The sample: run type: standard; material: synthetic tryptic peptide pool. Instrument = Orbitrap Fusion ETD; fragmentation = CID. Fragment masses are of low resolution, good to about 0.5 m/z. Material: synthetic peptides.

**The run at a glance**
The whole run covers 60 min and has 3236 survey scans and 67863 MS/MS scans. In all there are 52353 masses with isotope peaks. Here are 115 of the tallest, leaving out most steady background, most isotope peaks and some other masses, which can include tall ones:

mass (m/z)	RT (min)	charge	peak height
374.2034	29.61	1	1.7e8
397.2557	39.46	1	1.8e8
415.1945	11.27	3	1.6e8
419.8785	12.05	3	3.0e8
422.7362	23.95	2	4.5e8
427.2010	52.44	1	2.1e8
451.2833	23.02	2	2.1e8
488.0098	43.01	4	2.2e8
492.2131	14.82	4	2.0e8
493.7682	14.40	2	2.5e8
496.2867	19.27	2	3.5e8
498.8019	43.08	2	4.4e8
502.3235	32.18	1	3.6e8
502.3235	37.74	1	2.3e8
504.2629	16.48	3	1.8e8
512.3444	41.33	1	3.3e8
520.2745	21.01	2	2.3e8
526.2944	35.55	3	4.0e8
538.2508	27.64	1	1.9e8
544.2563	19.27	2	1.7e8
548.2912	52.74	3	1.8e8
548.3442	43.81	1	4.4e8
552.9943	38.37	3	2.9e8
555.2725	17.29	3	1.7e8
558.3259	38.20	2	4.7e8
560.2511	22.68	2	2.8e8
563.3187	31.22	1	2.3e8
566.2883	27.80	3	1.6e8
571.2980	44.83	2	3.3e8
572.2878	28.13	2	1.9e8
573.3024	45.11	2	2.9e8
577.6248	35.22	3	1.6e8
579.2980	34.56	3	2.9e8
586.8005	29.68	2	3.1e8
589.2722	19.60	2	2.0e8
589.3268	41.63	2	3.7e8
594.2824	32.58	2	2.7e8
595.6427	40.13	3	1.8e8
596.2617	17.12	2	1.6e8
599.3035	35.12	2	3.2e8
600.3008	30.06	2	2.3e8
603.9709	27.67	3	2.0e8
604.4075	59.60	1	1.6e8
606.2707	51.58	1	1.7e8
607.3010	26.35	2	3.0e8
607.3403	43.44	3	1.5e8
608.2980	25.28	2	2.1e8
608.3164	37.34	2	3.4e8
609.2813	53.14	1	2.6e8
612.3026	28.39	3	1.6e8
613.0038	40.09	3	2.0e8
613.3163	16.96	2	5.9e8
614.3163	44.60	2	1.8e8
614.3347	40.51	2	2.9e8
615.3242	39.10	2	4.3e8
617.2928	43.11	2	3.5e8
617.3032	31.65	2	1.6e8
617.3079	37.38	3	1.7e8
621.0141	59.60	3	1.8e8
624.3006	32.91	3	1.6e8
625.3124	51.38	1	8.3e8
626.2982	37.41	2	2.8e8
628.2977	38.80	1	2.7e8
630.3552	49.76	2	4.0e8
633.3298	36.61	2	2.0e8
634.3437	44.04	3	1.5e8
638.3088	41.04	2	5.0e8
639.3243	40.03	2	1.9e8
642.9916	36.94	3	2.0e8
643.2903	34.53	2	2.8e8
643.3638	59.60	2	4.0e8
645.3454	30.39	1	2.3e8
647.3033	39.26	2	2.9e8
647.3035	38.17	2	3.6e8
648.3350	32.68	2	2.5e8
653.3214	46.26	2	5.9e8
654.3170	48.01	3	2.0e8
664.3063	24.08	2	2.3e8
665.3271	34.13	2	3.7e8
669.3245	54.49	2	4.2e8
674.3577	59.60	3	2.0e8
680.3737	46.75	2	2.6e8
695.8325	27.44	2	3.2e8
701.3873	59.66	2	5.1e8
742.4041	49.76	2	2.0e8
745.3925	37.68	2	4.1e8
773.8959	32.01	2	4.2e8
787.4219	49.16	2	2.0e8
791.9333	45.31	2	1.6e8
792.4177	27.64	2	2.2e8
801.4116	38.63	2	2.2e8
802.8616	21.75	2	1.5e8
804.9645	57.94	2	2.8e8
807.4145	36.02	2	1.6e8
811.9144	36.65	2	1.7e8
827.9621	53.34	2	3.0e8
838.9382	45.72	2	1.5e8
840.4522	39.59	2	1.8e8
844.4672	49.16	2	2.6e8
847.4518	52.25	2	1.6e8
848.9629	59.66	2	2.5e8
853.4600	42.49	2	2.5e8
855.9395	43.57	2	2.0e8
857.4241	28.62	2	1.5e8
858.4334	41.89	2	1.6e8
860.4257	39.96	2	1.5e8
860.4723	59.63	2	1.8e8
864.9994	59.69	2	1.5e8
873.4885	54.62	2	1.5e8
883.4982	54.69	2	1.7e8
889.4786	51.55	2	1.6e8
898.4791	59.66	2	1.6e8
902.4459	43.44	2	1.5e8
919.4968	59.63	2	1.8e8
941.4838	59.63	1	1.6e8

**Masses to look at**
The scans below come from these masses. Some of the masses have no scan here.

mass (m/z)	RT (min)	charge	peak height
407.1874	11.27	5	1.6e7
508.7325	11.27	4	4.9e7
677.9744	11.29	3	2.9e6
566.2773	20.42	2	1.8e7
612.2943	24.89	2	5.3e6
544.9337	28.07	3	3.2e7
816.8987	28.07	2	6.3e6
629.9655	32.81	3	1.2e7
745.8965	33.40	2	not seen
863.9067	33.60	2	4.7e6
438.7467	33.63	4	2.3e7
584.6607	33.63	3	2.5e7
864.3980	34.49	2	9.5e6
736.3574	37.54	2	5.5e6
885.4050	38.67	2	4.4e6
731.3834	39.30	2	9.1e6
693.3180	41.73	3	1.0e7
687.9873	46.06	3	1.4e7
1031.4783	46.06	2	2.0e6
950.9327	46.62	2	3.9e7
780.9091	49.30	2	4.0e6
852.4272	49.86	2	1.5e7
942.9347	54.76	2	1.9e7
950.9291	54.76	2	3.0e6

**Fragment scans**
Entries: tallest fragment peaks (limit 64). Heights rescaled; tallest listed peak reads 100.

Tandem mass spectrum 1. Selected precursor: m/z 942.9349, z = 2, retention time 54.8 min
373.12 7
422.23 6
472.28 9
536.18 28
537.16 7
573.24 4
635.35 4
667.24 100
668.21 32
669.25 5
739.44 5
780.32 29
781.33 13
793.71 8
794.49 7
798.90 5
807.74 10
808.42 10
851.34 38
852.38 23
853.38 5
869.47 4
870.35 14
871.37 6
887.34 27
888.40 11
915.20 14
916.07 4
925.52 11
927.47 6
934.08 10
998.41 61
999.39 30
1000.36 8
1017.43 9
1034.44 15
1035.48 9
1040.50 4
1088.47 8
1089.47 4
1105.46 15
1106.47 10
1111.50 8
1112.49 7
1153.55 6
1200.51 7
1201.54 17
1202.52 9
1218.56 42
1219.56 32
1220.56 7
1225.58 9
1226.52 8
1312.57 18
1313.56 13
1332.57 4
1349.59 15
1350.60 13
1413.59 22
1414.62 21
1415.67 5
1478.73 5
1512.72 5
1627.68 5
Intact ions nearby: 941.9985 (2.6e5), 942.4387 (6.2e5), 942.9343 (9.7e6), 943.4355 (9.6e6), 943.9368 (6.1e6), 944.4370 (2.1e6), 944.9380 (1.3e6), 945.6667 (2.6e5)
Plausible peptides:
* AWDVTSNIFAIMNC[Carbamidomethyl]DK (very strong, 99%)
Ions assigned: 667.24 = y5 | 998.41 = y8 | 1218.56 = b11 | 851.34 = y7 | 1219.56 = b11 isotope | 668.21 = y5 isotope | 999.39 = y8 isotope | 780.32 = y6 | 536.18 = y4 | 887.34 = b8 | 852.38 = y7 isotope | 1413.59 = y12 | 1414.62 = y12 isotope | 1312.57 = y11 | 1201.54 = b11-NH3 | 1349.59 = b12 | 1105.46 = b10 | 1034.44 = b9 | 870.35 = b8-NH3 | 1350.60 = b12 isotope | 1313.56 = y11 isotope | 781.33 = y6 isotope | 888.40 = b8 isotope | 934.08 = p-H2O(2+) | 1106.47 = b10 isotope | 1225.58 = y10 | 1202.52 = b11-NH3 isotope | 472.28 = b4 | 1017.43 = b9-NH3 | 1035.48 = b9 isotope | 1226.52 = y10 isotope | 1111.50 = y9 | 1088.47 = b10-NH3 | 1200.51 = b11-H2O | 373.12 = b3 | 537.16 = y4 isotope | 1112.49 = y9 isotope | 422.23 = y3 | 871.37 = b8-NH3 isotope | 1512.72 = y13 | 1627.68 = y14 | 869.47 = b8-H2O | 1332.57 = b12-NH3 | 1089.47 = b10-NH3 isotope | 573.24 = b5

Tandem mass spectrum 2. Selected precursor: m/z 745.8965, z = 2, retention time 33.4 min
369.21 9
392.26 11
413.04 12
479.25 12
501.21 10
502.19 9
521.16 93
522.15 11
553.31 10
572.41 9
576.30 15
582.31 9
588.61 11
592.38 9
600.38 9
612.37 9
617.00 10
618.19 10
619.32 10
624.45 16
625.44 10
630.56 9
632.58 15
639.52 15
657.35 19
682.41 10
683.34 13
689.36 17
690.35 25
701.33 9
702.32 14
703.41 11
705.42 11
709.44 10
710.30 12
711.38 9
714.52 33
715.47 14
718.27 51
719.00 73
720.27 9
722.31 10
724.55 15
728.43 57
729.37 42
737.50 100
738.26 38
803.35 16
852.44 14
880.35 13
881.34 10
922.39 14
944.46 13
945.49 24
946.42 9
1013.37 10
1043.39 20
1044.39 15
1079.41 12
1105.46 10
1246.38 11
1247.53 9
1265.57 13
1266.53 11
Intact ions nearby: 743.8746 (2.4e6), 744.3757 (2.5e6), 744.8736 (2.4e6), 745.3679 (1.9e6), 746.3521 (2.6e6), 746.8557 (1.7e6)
Plausible peptides: no reliable match

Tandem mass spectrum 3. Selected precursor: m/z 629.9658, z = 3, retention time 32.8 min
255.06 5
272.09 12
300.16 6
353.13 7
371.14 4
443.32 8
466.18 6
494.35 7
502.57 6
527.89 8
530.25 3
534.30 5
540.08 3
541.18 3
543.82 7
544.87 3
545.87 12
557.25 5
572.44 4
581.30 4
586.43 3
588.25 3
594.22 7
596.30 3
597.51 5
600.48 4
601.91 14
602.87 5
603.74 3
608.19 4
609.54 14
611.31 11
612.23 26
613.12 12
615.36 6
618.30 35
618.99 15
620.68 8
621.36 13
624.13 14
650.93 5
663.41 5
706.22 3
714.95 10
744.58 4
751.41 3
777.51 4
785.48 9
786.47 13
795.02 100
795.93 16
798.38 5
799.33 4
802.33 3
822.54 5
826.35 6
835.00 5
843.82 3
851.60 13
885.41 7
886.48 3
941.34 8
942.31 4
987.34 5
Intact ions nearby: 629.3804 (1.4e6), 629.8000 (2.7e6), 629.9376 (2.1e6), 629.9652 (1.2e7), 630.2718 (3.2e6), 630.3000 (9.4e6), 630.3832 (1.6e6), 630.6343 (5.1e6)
Plausible peptides:
* WIC[Carbamidomethyl]QTIVSTNQYTHH (very strong, 99%)
Ions assigned: 795.02 = y13(2+) | 624.13 = p-H2O(3+) | 851.60 = y14(2+) | 272.09 = a2 | 714.95 = y12(2+) | 785.48 = b6-NH3 | 494.35 = y8(2+) | 543.82 = y9(2+) | 300.16 = b2 | 987.34 = y8 | 557.25 = y4 | 650.93 = y11(2+) | 600.48 = y10(2+) | 588.25 = b4 | 802.33 = b6

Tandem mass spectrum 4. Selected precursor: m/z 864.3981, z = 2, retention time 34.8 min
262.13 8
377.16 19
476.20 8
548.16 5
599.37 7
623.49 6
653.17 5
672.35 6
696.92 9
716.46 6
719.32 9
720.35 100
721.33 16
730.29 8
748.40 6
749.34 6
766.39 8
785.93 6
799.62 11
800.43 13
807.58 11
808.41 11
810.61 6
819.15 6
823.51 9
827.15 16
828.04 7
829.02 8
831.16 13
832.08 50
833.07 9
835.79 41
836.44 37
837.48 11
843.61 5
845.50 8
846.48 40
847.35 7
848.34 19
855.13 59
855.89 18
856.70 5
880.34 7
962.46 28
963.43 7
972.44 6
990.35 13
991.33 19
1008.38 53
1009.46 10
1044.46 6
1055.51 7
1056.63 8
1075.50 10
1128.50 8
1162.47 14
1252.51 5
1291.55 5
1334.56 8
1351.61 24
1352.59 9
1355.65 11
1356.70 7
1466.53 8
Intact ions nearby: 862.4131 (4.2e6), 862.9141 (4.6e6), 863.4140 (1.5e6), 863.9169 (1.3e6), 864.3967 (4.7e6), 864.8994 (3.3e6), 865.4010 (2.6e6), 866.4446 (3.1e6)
Plausible peptides:
* DGYTESLNQPFVN[Deamidated]SR (very strong, 98%)
Ions assigned: 720.35 = y6 | 855.13 = p-H2O(2+) | 1008.38 = b9 | 962.46 = y8 | 1351.61 = b12 | 377.16 = y3 | 991.33 = b9-NH3 | 848.34 = y7 | 721.33 = y6 isotope | 1162.47 = y10 | 990.35 = b9-H2O | 1009.46 = b9 isotope | 1075.50 = y9 | 696.92 = y12(2+) | 1352.59 = b12 isotope | 766.39 = b7 | 476.20 = y4 | 262.13 = y2 | 1334.56 = b12-NH3 | 1466.53 = b13 | 880.34 = b8 | 963.43 = y8 isotope | 748.40 = b7-H2O | 623.49 = y5 | 1252.51 = b11 | 1291.55 = y11 | 548.16 = b5-H2O | 653.17 = b6

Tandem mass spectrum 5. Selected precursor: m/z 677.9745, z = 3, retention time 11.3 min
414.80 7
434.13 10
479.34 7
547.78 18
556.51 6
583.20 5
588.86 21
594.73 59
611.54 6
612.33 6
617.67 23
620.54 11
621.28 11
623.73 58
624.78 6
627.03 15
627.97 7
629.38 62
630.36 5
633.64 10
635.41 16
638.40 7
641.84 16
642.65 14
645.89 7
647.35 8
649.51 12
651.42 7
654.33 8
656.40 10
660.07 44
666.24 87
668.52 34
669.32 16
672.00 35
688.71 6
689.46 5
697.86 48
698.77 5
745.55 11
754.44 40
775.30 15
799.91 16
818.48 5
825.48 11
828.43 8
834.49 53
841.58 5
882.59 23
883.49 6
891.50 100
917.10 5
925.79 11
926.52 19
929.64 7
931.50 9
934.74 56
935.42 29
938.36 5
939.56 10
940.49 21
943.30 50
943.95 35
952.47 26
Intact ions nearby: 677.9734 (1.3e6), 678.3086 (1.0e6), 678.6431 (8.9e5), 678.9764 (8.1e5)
Plausible peptides:
* YSNC[Carbamidomethyl]LHYHERTHTGEK (very strong, 99%)
Ions assigned: 891.50 = y14(2+) | 629.38 = y10(2+) | 594.73 = y14(3+) | 623.73 = y15(3+) | 934.74 = y15(2+) or b15-H2O(2+) | 834.49 = y13(2+) | 943.30 = b15(2+) | 697.86 = y11(2+) | 754.44 = y12(2+) | 547.78 = y9(2+) | 799.91 = b12(2+) | 775.30 = b6 | 434.13 = y4 | 654.33 = y6-H2O | 828.43 = y7 | 638.40 = b5 | 479.34 = y8(2+) | 414.80 = y7(2+) | 938.36 = b7

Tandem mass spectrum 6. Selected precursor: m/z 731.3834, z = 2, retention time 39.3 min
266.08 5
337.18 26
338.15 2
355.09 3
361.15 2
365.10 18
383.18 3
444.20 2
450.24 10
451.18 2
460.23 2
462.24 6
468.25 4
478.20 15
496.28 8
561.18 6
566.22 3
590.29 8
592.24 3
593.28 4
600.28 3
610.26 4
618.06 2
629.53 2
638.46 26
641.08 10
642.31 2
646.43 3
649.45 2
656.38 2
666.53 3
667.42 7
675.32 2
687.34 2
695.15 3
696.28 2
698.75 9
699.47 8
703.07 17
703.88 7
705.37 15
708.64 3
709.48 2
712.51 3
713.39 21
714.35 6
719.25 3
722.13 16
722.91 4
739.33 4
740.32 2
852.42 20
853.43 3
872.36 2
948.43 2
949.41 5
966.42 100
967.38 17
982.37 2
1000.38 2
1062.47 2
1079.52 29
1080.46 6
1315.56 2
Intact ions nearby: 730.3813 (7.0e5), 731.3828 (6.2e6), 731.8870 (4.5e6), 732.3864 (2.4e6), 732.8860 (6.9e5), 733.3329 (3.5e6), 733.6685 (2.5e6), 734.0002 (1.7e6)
Plausible peptides:
* EGPVINFDGATTLK (very strong, 99%)
Ions assigned: 966.42 = y9 | 1079.52 = y10 | 638.46 = y12(2+) | 852.42 = y8 | 365.10 = b4-H2O | 967.38 = y9 isotope | 722.13 = p-H2O(2+) | 478.20 = b5-H2O | 705.37 = y7 | 496.28 = b5 | 590.29 = y6 | 1080.46 = y10 isotope | 462.24 = y4 | 949.41 = y9-NH3 | 266.08 = b3-H2O | 610.26 = b6 | 739.33 = b7-H2O | 468.25 = a5 | 593.28 = b6-NH3 | 853.43 = y8 isotope | 592.24 = b6-H2O | 355.09 = a4 | 383.18 = b4 | 687.34 = y7-H2O | 361.15 = y3 | 1062.47 = y10-NH3 | 444.20 = y4-H2O | 872.36 = b8 | 948.43 = y9-H2O | 982.37 = b10-H2O | 1000.38 = b10

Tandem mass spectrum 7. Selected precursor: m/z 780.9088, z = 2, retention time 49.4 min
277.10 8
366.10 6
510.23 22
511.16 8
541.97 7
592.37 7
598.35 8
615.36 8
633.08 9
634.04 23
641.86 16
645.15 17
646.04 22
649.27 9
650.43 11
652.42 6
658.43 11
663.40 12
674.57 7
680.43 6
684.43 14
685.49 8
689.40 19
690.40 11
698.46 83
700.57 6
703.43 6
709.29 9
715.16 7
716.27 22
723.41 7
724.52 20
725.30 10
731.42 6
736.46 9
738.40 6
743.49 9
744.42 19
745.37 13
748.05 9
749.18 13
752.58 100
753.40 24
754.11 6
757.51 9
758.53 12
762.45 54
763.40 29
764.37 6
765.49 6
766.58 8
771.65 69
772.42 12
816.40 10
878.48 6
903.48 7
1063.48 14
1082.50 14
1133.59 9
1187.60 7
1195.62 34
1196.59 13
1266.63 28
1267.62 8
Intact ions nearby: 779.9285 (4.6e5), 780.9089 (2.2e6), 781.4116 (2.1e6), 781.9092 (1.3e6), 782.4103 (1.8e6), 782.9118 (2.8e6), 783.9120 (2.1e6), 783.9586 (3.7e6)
Plausible peptides:
* IGTLLC[Carbamidomethyl]STHVLAEF (very strong, 99%)
Ions assigned: 698.46 = b13(2+) | 771.65 = p-H2O(2+) | 1195.62 = b11 | 1266.63 = b12 | 634.04 = b12(2+) | 724.52 = y13(2+) | 1063.48 = y9 | 1082.50 = b10 | 1196.59 = b11 isotope | 745.37 = b7 | 658.43 = b6 | 816.40 = y7 | 277.10 = y2-H2O | 1267.62 = b12 isotope | 598.35 = b11(2+) | 903.48 = y8 | 366.10 = y3

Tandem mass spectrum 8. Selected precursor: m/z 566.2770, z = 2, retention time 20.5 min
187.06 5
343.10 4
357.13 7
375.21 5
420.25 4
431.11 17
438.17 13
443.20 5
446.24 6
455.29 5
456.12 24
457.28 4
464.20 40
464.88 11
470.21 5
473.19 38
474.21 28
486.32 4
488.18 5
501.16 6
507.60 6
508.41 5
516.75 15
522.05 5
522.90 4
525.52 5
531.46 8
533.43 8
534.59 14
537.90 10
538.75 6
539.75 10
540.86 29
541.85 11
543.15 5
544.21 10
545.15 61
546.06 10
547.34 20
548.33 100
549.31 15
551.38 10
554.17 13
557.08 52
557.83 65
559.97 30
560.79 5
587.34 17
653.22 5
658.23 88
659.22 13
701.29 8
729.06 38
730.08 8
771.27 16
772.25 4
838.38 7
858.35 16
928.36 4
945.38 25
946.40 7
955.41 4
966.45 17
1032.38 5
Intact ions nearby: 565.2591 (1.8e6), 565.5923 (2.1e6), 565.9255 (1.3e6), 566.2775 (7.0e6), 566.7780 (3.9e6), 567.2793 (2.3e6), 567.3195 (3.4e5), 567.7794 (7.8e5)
Plausible peptides:
* VSSSLINHQM[Oxidation] (very strong, 99%)
Ions assigned: 658.23 = y5 | 545.15 = y4 | 557.08 = p-H2O(2+) | 464.20 = y8-H2O(2+) | 473.19 = y8(2+) | 474.21 = b5 | 945.38 = y8 | 456.12 = b5-H2O | 431.11 = y3 | 966.45 = b9 | 587.34 = b6 | 771.27 = y6 | 858.35 = y7 | 516.75 = y9(2+) | 659.22 = y5 isotope | 546.06 = y4 isotope | 701.29 = b7 | 838.38 = b8 | 946.40 = y8 isotope | 446.24 = a5 | 1032.38 = y9 | 187.06 = b2 | 343.10 = b4-H2O | 457.28 = b5-H2O isotope | 928.36 = y8-NH3 | 772.25 = y6 isotope

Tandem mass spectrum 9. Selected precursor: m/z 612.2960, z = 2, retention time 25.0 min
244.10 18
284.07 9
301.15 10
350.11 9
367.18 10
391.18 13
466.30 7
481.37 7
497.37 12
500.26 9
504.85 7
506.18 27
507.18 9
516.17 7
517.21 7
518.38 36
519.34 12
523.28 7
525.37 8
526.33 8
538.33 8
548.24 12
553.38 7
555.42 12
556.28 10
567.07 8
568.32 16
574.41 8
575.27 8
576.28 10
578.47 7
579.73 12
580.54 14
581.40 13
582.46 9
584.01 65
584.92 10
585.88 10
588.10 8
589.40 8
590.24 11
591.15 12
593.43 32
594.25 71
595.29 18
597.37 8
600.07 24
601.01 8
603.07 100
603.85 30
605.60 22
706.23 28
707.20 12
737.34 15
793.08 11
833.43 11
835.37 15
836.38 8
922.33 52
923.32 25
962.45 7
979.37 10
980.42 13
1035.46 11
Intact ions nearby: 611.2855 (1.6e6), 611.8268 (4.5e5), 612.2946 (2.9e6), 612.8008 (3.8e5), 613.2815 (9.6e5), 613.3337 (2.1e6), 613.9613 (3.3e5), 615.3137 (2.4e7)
Plausible peptides:
* TSISESLDM[Oxidation]PK (very strong, 99%)
Ions assigned: 603.07 = p-H2O(2+) | 922.33 = y8 | 518.38 = y9(2+) | 706.23 = y6 | 506.18 = y4 | 923.32 = y8 isotope | 244.10 = y2 | 835.37 = y7 | 980.42 = b9 | 391.18 = y3 | 707.20 = y6 isotope | 833.43 = b8 | 1035.46 = y9 | 284.07 = b3-H2O | 507.18 = y4 isotope | 500.26 = b5-H2O | 836.38 = y7 isotope | 962.45 = b9-H2O

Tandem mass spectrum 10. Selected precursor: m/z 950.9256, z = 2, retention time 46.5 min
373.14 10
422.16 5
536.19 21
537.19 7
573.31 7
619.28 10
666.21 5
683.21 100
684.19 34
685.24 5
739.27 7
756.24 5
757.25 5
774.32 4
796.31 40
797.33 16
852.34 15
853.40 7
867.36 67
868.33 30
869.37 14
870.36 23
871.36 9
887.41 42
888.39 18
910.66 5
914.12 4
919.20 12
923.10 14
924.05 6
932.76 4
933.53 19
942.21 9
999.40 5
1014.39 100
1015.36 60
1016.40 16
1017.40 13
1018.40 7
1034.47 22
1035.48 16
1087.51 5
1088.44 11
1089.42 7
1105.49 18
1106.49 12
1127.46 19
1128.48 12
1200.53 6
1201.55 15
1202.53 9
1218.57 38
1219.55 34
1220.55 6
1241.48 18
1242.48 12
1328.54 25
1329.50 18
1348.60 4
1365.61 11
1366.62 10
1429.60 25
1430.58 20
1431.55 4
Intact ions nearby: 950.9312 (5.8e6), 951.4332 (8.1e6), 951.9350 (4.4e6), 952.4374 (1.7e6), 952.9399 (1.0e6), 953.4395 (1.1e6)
Against scan 1, the neutral mass is about 15.98 Da heavier. Shared peaks include that scan's b3, b5, b8, b9, b10, b11, y3 and y4. Moved by the same mass: scan 1's b12 to 1365.61, y5 to 683.21, y6 to 796.31, y7 to 867.36, y8 to 1014.39.
Plausible peptides:
* AWDVTSNIFAIM[Oxidation]NC[Carbamidomethyl]DK (strong, 90%)
Ions assigned: 1014.39 = y8 | 683.21 = y5 | 867.36 = y7 | 1015.36 = y8 isotope | 887.41 = b8 | 796.31 = y6 | 1218.57 = b11 | 1219.55 = b11 isotope | 684.19 = y5 isotope | 868.33 = y7 isotope | 1429.60 = y12 | 1328.54 = y11 | 870.36 = b8-NH3 | 1034.47 = b9 | 536.19 = y4 | 1430.58 = y12 isotope | 1127.46 = y9 | 888.39 = b8 isotope | 1241.48 = y10 | 1105.49 = b10 | 1329.50 = y11 isotope | 1035.48 = b9 isotope | 797.33 = y6 isotope | 1201.55 = b11-NH3 | 1242.48 = y10 isotope | 1106.49 = b10 isotope | 1128.48 = y9 isotope | 1365.61 = b12 | 1088.44 = b10-NH3 | 1366.62 = b12 isotope | 373.14 = b3 | 871.36 = b8-NH3 isotope | 942.21 = p-H2O(2+) | 1202.53 = b11-NH3 isotope | 537.19 = y4 isotope | 1089.42 = b10-NH3 isotope | 573.31 = b5 | 1200.53 = b11-H2O | 757.25 = b7-NH3 | 422.16 = y3 | 666.21 = y5-NH3 | 1087.51 = b10-H2O | 756.24 = b7-H2O | 774.32 = b7 | 1348.60 = b12-NH3

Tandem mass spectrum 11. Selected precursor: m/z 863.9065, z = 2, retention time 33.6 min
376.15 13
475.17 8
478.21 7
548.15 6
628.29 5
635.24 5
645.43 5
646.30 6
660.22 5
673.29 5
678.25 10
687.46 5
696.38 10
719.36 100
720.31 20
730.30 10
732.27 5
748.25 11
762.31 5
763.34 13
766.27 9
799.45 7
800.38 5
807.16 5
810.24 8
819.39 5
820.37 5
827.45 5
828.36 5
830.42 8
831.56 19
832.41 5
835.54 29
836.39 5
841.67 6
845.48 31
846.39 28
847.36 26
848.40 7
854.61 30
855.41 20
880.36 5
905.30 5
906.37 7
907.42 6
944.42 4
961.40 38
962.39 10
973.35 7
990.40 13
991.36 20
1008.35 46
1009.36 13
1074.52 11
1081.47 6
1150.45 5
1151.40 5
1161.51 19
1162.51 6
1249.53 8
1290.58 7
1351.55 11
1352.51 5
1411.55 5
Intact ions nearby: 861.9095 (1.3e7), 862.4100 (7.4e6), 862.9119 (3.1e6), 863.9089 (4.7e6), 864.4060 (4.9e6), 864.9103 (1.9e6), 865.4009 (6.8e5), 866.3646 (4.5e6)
Compared with scan 4, this peptide measures about 0.98 Da lighter. Recurring here: scan 4's b7, b8, b9 and b12.
Plausible peptides:
* DGYTESLNQPFVNSR (very strong, 99%)
Ions assigned: 719.36 = y6 | 1008.35 = b9 | 961.40 = y8 | 854.61 = p-H2O(2+) | 847.36 = y7 | 720.31 = y6 isotope | 991.36 = b9-NH3 | 1161.51 = y10 | 990.40 = b9-H2O | 1009.36 = b9 isotope | 376.15 = y3 | 1351.55 = b12 | 748.25 = b7-H2O | 1074.52 = y9 | 696.38 = y12(2+) | 962.39 = y8 isotope | 766.27 = b7 | 475.17 = y4 | 830.42 = y7-NH3 | 1290.58 = y11 | 848.40 = y7 isotope | 1162.51 = y10 isotope | 548.15 = b5-H2O | 1352.51 = b12 isotope | 880.36 = b8 | 635.24 = b6-H2O | 944.42 = y8-NH3

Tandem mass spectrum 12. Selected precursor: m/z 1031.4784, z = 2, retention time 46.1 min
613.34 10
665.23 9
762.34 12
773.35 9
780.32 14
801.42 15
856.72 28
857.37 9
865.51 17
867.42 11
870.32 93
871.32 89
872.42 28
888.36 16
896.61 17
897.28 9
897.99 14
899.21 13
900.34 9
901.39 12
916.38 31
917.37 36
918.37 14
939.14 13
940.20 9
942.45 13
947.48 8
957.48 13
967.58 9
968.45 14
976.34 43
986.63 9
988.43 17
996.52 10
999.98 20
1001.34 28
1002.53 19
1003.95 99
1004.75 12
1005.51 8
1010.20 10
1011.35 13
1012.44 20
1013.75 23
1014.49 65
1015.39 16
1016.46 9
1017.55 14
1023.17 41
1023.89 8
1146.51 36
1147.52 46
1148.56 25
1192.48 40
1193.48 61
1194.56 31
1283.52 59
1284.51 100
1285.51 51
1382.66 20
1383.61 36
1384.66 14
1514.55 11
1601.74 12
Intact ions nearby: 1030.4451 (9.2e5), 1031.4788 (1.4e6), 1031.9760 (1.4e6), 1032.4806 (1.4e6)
Plausible peptides:
* WFQSMVHIYPC[Carbamidomethyl]AFYGR (strong, 90%)
Ions assigned: 870.32 = y7 | 1283.52 = y10 | 1192.48 = b9 | 1146.51 = y9 | 916.38 = b7 | 1382.66 = y11 | 1012.44 = b8-NH3 | 888.36 = a7 | 1011.35 = b8-H2O | 762.34 = b6-NH3 | 613.34 = y5 | 773.35 = y6

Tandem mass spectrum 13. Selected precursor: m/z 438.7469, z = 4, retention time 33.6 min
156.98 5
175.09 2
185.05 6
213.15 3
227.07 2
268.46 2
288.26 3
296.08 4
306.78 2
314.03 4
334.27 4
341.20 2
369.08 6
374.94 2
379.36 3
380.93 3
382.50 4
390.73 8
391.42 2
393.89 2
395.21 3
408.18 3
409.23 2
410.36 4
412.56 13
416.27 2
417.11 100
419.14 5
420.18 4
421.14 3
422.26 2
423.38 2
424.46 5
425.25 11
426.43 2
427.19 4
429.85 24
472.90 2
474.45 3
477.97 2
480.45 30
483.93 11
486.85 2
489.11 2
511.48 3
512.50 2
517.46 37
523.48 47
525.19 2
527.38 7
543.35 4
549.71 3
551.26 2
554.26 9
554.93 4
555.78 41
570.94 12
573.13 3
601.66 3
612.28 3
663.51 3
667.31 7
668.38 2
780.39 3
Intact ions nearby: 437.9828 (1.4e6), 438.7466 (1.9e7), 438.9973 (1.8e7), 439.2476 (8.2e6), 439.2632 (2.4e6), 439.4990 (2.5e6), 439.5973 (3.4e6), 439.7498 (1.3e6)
Plausible peptides:
* SPELGKSSSVLLEHLR (very strong, 99%)
Ions assigned: 523.48 = y14(3+) | 555.78 = y15(3+) | 480.45 = y13(3+) | 570.94 = y10(2+) | 425.25 = y3 | 483.93 = y8(2+) | 554.26 = y4 | 390.73 = y6(2+) | 527.38 = y9(2+) | 667.31 = y5 | 185.05 = b2 | 314.03 = b3 | 543.35 = b11(2+) | 427.19 = b4 | 296.08 = b3-H2O | 612.28 = b6 | 288.26 = y2 | 663.51 = y12(2+) | 408.18 = y3-NH3 | 780.39 = y6 | 426.43 = y3 isotope | 668.38 = y5 isotope | 175.09 = y1

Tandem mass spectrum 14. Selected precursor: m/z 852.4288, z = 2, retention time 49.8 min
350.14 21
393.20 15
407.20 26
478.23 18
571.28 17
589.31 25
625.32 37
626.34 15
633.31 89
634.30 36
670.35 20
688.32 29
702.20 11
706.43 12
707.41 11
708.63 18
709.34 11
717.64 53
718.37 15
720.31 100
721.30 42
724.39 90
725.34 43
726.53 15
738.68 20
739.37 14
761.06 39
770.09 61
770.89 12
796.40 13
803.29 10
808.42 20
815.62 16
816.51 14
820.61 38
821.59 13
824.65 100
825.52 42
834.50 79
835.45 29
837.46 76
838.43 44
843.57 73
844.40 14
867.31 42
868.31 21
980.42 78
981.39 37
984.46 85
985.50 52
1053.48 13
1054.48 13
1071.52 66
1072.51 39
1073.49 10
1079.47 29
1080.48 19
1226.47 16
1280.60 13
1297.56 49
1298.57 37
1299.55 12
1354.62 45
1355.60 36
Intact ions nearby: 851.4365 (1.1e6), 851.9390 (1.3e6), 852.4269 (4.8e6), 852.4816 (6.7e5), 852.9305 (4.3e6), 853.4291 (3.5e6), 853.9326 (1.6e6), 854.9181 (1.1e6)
Plausible peptides:
* NLHIFVIM[Oxidation]SPEGPSF (very strong, 99%)
Ions assigned: 720.31 = y7 | 724.39 = b6 | 633.31 = y6 | 984.46 = b8 | 980.42 = y9 | 837.46 = b7 | 843.57 = p-H2O(2+) | 1071.52 = b9 | 770.09 = b14(2+) | 985.50 = b8 isotope | 1297.56 = b11 | 1354.62 = b12 | 838.43 = b7 isotope | 725.34 = b6 isotope | 721.30 = y7 isotope | 867.31 = y8 | 1072.51 = b9 isotope | 981.39 = y9 isotope | 625.32 = b5 | 1298.57 = b11 isotope | 634.30 = y6 isotope | 1355.60 = b12 isotope | 1079.47 = y10 | 407.20 = y4 | 350.14 = y3 | 868.31 = y8 isotope | 1080.48 = y10 isotope | 478.23 = b4 | 1226.47 = y11 | 626.34 = b5 isotope | 1053.48 = b9-H2O | 1280.60 = b11-NH3 | 706.43 = b6-H2O

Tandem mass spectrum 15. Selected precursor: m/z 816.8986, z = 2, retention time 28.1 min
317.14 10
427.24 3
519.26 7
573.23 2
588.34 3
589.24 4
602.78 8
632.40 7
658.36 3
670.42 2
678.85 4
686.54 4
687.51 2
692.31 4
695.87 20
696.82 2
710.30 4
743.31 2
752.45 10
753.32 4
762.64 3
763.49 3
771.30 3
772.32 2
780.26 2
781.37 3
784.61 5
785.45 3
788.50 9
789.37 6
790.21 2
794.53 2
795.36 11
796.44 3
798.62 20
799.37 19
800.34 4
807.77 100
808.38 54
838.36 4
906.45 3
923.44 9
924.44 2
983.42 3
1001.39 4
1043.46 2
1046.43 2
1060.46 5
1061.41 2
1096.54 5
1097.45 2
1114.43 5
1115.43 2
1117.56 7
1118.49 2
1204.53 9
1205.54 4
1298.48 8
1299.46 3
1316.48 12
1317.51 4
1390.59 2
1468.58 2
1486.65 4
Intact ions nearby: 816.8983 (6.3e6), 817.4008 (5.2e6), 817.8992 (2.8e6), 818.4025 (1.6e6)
Plausible peptides:
* ELGESGHQYLSDGLK (very strong, 99%)
Ions assigned: 807.77 = p-H2O(2+) | 695.87 = y13(2+) | 1316.48 = b12 | 795.36 = y7 | 752.45 = y14(2+) | 317.14 = y3 | 923.44 = y8 | 1204.53 = y11 | 602.78 = y11(2+) | 1298.48 = b12-H2O | 1117.56 = y10 | 632.40 = y6 | 519.26 = y5 | 1060.46 = y9 | 1096.54 = b10-H2O | 1114.43 = b10 | 710.30 = b7 | 838.36 = b8 | 692.31 = b7-H2O | 1205.54 = y11 isotope | 1001.39 = b9 | 1317.51 = b12 isotope | 983.42 = b9-H2O | 906.45 = y8-NH3 | 796.44 = y7 isotope | 1468.58 = b14-H2O | 1043.46 = y9-NH3 | 924.44 = y8 isotope | 1390.59 = y13 | 1115.43 = b10 isotope | 573.23 = b6 | 1061.41 = y9 isotope | 1118.49 = y10 isotope

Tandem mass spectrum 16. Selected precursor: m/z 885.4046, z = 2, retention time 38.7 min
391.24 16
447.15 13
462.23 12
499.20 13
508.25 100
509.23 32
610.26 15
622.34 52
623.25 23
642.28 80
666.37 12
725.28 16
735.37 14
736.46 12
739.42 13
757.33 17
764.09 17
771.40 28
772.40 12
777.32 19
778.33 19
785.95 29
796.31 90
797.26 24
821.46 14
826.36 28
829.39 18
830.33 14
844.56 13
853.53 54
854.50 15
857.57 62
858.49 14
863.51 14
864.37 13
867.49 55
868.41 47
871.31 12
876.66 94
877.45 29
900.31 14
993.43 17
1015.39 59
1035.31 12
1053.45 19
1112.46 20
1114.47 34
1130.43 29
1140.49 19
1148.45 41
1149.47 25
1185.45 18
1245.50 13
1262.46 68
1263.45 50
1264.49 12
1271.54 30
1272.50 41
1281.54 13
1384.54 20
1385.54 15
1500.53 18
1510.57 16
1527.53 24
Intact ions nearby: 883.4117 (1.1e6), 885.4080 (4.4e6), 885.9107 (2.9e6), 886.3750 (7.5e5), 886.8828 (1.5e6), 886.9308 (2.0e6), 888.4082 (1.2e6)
Plausible peptides:
* DQAALMM[Oxidation]EELNPYTK (strong, 95%)
Ions assigned: 508.25 = y4 | 876.66 = p-H2O(2+) | 1262.46 = b11 | 622.34 = y5 | 1263.45 = b11 isotope | 1148.45 = b10 | 509.23 = y4 isotope | 1271.54 = y10 | 1130.43 = b10-H2O | 1149.47 = b10 isotope | 623.25 = y5 isotope | 1384.54 = y11 | 1140.49 = y9 | 777.32 = b7 | 764.09 = y13(2+) | 993.43 = y8 | 1385.54 = y11 isotope | 735.37 = y6 | 864.37 = y7 | 499.20 = b5 | 1245.50 = b11-NH3 | 1035.31 = b9

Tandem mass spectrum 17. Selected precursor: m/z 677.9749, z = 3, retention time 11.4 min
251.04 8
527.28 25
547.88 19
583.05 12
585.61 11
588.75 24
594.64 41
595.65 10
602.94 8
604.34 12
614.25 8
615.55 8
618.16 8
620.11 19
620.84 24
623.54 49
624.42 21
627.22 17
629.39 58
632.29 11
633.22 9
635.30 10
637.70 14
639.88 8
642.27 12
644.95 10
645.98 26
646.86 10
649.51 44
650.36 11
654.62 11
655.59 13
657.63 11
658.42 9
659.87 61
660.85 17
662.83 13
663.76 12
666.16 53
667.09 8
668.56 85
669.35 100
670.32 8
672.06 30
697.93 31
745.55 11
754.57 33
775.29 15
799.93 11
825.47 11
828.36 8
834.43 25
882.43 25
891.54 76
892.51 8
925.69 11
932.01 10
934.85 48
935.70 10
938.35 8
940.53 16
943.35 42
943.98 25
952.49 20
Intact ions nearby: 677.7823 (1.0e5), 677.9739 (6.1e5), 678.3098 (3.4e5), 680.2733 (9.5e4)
The same precursor as scan 5 and at about the same time. Recurring here: scan 5's y7, y9(2+), y10(2+), y11(2+), y12(2+), y13(2+), y14(2+) and y14(3+).
Plausible peptides:
* YSNC[Carbamidomethyl]LHYHERTHTGEK (very strong, 99%)
Ions assigned: 891.54 = y14(2+) | 629.39 = y10(2+) | 934.85 = y15(2+) | 943.35 = b15(2+) | 594.64 = y14(3+) | 754.57 = y12(2+) | 697.93 = y11(2+) | 834.43 = y13(2+) | 547.88 = y9(2+) | 775.29 = b6 | 799.93 = b12(2+) | 828.36 = y7 | 602.94 = b9(2+) | 938.35 = b7 | 251.04 = b2

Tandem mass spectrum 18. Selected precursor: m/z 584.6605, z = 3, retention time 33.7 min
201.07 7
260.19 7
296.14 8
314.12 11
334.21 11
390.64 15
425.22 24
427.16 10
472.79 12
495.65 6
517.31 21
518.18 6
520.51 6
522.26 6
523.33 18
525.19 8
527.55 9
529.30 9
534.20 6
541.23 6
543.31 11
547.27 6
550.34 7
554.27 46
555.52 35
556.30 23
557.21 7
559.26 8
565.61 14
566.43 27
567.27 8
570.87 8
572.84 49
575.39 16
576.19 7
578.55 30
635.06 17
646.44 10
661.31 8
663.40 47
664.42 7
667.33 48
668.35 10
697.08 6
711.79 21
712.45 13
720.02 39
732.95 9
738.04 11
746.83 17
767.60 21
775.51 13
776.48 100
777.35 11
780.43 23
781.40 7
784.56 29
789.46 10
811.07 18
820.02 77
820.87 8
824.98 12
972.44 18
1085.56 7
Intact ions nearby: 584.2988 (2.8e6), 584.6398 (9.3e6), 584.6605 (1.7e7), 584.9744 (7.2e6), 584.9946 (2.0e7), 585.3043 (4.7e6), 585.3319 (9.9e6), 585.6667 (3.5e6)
The same neutral mass as scan 13, at another charge and at about the same time. Recurring here: scan 13's y4, y5, y6, y9(2+), y10(2+), y12(2+), y14(3+) and y15(3+).
Plausible peptides:
* SPELGKSSSVLLEHLR (very strong, 99%)
Ions assigned: 667.33 = y5 | 663.40 = y12(2+) | 554.27 = y4 | 720.02 = y13(2+) | 555.52 = y15(3+) | 784.56 = y14(2+) | 425.22 = y3 | 780.43 = y6 | 523.33 = y14(3+) | 972.44 = b10 | 635.06 = y11(2+) | 775.51 = y14-H2O(2+) | 314.12 = b3 | 334.21 = y5(2+) | 543.31 = b11(2+) | 668.35 = y5 isotope | 427.16 = b4 | 789.46 = b15(2+) | 527.55 = y9(2+) | 732.95 = b14(2+) | 570.87 = y10(2+) | 296.14 = b3-H2O | 1085.56 = b11 | 781.40 = y6 isotope

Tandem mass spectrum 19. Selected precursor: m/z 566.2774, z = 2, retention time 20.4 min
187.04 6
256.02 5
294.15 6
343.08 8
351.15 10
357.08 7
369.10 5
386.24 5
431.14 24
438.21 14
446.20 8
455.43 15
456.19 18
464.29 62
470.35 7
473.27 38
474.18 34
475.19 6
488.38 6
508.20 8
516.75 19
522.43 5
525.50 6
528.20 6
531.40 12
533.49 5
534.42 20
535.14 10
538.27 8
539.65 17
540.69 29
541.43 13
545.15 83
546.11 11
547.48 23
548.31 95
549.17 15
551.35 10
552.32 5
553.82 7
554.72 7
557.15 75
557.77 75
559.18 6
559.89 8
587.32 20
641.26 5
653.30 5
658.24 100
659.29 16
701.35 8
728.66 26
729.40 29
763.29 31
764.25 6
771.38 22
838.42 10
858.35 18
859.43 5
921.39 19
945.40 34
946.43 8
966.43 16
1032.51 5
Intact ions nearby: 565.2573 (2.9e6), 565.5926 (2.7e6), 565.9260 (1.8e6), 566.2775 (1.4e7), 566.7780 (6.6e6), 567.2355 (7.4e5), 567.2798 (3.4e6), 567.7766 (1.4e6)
The same precursor as scan 8 and at about the same time. Shared peaks include that scan's y4, y5, y6, y7, y8, y8(2+), y9 and y9(2+).
Plausible peptides:
* VSSSLINHQM[Oxidation] (very strong, 99%)
Ions assigned: 658.24 = y5 | 545.15 = y4 | 557.15 = p-H2O(2+) | 464.29 = y8-H2O(2+) | 473.27 = y8(2+) | 945.40 = y8 | 431.14 = y3 | 771.38 = y6 | 587.32 = b6 | 516.75 = y9(2+) | 456.19 = b5-H2O | 858.35 = y7 | 659.29 = y5 isotope | 966.43 = b9 | 546.11 = y4 isotope | 838.42 = b8 | 946.43 = y8 isotope | 701.35 = b7 | 446.20 = a5 | 343.08 = b4-H2O | 294.15 = y2 | 528.20 = y4-NH3 | 187.04 = b2 | 1032.51 = y9 | 386.24 = y6(2+) | 256.02 = b3-H2O | 859.43 = y7 isotope | 641.26 = y5-NH3

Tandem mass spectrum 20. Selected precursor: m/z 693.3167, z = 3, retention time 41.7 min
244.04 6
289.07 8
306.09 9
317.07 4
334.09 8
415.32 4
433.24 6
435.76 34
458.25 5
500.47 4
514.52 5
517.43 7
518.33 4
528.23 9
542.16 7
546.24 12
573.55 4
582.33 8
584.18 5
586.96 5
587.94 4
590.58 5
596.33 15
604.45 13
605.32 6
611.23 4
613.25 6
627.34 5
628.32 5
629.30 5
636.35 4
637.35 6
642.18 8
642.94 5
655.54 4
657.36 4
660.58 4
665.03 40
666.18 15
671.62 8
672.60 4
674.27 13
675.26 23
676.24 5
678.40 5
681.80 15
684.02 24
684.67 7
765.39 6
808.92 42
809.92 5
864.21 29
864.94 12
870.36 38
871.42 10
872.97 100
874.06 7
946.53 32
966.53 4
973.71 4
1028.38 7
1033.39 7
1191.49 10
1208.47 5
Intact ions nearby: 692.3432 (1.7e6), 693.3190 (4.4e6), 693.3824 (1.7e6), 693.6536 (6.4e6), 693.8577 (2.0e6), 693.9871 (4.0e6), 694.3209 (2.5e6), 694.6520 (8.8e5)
Against scan 12, the neutral mass is about 15.99 Da heavier. The peaks in common include that scan's y5 and y7. Shifted by that mass: that scan's b9 to 1208.47.
Plausible peptides:
* WFQSM[Oxidation]VHIYPC[Carbamidomethyl]AFYGR (very strong, 99%)
Ions assigned: 872.97 = y14(2+) | 808.92 = y13(2+) | 870.36 = y7 | 435.76 = y7(2+) | 946.53 = y15(2+) | 864.21 = y14-H2O(2+) or y14-NH3(2+) | 1191.49 = b9-NH3 | 871.42 = y7 isotope | 306.09 = a2 | 582.33 = y14(3+) | 642.18 = y10(2+) | 334.09 = b2 | 1033.39 = y8 | 542.16 = y4 | 517.43 = y8(2+) | 765.39 = y12(2+) | 613.25 = y5 | 1208.47 = b9

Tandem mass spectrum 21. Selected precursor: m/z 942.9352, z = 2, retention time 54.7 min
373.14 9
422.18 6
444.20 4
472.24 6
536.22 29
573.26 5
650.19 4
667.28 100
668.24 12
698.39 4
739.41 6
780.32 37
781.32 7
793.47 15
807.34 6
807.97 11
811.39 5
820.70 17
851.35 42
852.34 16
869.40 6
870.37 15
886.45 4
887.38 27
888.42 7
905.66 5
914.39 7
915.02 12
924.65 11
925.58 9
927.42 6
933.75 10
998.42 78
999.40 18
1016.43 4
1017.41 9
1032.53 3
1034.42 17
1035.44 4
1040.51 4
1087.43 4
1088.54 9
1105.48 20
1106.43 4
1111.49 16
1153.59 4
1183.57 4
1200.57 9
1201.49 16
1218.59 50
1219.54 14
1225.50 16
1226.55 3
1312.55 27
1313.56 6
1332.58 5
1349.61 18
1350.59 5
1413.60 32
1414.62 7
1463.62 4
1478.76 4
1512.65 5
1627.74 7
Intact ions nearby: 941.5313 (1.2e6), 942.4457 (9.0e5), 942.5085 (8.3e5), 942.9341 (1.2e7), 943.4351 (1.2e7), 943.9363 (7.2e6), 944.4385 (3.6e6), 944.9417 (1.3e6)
Same precursor as scan 1 and at about the same time. The peaks in common include that scan's y7, y8, y9, y10, y11, y12, y13 and y14.
Plausible peptides:
* AWDVTSNIFAIMNC[Carbamidomethyl]DK (very strong, 99%)
Ions assigned: 667.28 = y5 | 998.42 = y8 | 1218.59 = b11 | 851.35 = y7 | 780.32 = y6 | 1413.60 = y12 | 536.22 = y4 | 887.38 = b8 | 1312.55 = y11 | 1105.48 = b10 | 999.40 = y8 isotope | 1349.61 = b12 | 1034.42 = b9 | 1225.50 = y10 | 852.34 = y7 isotope | 1111.49 = y9 | 1201.49 = b11-NH3 | 870.37 = b8-NH3 | 1219.54 = b11 isotope | 668.24 = y5 isotope | 933.75 = p-H2O(2+) | 1017.41 = b9-NH3 | 373.14 = b3 | 1088.54 = b10-NH3 | 1200.57 = b11-H2O | 1414.62 = y12 isotope | 888.42 = b8 isotope | 781.32 = y6 isotope | 1627.74 = y14 | 422.18 = y3 | 869.40 = b8-H2O | 472.24 = b4 | 1313.56 = y11 isotope | 1512.65 = y13 | 1350.59 = b12 isotope | 1332.58 = b12-NH3 | 573.26 = b5 | 1106.43 = b10 isotope | 1087.43 = b10-H2O | 650.19 = y5-NH3 | 1016.43 = b9-H2O | 1463.62 = b13 | 444.20 = a4 | 1035.44 = b9 isotope | 698.39 = y12-H2O(2+) | 1226.55 = y10 isotope

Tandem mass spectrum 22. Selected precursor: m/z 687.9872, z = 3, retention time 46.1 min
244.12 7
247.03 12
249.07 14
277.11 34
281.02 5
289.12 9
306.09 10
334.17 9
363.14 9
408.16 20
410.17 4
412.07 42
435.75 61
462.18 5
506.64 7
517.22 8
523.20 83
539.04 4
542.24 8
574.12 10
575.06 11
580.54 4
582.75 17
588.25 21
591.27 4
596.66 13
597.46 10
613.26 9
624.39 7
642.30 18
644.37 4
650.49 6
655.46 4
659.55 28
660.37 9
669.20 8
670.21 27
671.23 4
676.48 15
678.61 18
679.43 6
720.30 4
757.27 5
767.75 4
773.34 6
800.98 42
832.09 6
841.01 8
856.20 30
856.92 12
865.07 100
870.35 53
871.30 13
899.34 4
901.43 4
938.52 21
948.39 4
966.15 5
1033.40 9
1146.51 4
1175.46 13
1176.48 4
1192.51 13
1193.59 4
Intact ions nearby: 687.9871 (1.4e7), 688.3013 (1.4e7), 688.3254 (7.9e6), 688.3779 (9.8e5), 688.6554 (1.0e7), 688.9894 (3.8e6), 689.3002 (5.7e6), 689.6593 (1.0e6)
Same neutral mass as scan 12, at another charge and at about the same time. The peaks in common include that scan's b9, y5, y6, y7 and y9.
Plausible peptides:
* WFQSMVHIYPC[Carbamidomethyl]AFYGR (very strong, 99%)
Ions assigned: 865.07 = y14(2+) | 435.75 = y7(2+) | 870.35 = y7 | 800.98 = y13(2+) | 588.25 = b9-NH3(2+) or b9-H2O(2+) | 938.52 = y15(2+) | 642.30 = y10(2+) | 596.66 = b9(2+) | 1192.51 = b9 | 871.30 = y7 isotope | 574.12 = y9(2+) | 306.09 = a2 | 1033.40 = y8 | 613.26 = y5 | 334.17 = b2 | 542.24 = y4 | 517.22 = y8(2+) | 773.34 = y6 | 757.27 = y12(2+) | 462.18 = b3 | 1146.51 = y9 | 1193.59 = b9 isotope | 899.34 = b7-NH3

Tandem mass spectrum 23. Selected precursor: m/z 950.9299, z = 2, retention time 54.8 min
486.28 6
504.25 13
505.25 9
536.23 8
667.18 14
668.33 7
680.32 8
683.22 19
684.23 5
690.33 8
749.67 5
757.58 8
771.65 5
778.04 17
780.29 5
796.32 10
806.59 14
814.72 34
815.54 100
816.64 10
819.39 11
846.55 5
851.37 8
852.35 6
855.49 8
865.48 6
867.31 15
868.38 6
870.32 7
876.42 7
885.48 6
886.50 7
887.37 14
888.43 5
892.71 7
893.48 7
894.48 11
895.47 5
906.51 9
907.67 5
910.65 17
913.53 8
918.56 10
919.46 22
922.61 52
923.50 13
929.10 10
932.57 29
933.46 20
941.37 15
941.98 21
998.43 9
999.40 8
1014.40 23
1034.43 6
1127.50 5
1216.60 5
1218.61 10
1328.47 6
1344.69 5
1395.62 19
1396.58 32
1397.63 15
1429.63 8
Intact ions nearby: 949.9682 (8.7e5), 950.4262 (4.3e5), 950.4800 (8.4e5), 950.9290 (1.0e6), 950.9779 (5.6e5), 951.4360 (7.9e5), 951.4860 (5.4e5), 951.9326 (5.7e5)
The same precursor as scan 10, but 8 min later. The peaks in common include scan 10's y4, y5, y6, y7, y8, y9, y11 and y12.
Plausible peptides:
* AWDVTSNIFAIM[Oxidation]NC[Carbamidomethyl]DK (very strong, 99%)
Ions assigned: 1014.40 = y8 | 941.98 = p-H2O(2+) | 683.22 = y5 | 867.31 = y7 | 887.37 = b8 | 796.32 = y6 | 1218.61 = b11 | 906.51 = y15-H2O(2+) | 536.23 = y4 | 1429.63 = y12 | 870.32 = b8-NH3 | 1328.47 = y11 | 868.38 = y7 isotope | 1034.43 = b9 | 888.43 = b8 isotope | 684.23 = y5 isotope | 1127.50 = y9

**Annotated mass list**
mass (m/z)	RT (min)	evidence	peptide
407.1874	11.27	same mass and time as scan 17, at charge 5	YSNC[Carbamidomethyl]LHYHERTHTGEK
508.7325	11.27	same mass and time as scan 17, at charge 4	YSNC[Carbamidomethyl]LHYHERTHTGEK
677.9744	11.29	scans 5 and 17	YSNC[Carbamidomethyl]LHYHERTHTGEK
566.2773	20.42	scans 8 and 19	VSSSLINHQM[Oxidation]
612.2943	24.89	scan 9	TSISESLDM[Oxidation]PK
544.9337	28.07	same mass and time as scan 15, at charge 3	ELGESGHQYLSDGLK
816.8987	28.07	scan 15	ELGESGHQYLSDGLK
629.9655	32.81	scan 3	WIC[Carbamidomethyl]QTIVSTNQYTHH
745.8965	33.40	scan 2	unlabelled
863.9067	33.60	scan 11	DGYTESLNQPFVNSR
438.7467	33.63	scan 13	SPELGKSSSVLLEHLR
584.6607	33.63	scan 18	SPELGKSSSVLLEHLR
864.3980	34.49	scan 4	DGYTESLNQPFVN[Deamidated]SR
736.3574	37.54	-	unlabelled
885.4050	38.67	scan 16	DQAALMM[Oxidation]EELNPYTK
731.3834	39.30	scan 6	EGPVINFDGATTLK
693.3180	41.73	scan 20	WFQSM[Oxidation]VHIYPC[Carbamidomethyl]AFYGR
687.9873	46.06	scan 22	WFQSMVHIYPC[Carbamidomethyl]AFYGR
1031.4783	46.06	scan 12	WFQSMVHIYPC[Carbamidomethyl]AFYGR
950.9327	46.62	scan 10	AWDVTSNIFAIM[Oxidation]NC[Carbamidomethyl]DK
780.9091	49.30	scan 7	IGTLLC[Carbamidomethyl]STHVLAEF
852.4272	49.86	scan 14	NLHIFVIM[Oxidation]SPEGPSF
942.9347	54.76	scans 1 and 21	AWDVTSNIFAIMNC[Carbamidomethyl]DK
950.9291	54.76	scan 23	AWDVTSNIFAIM[Oxidation]NC[Carbamidomethyl]DK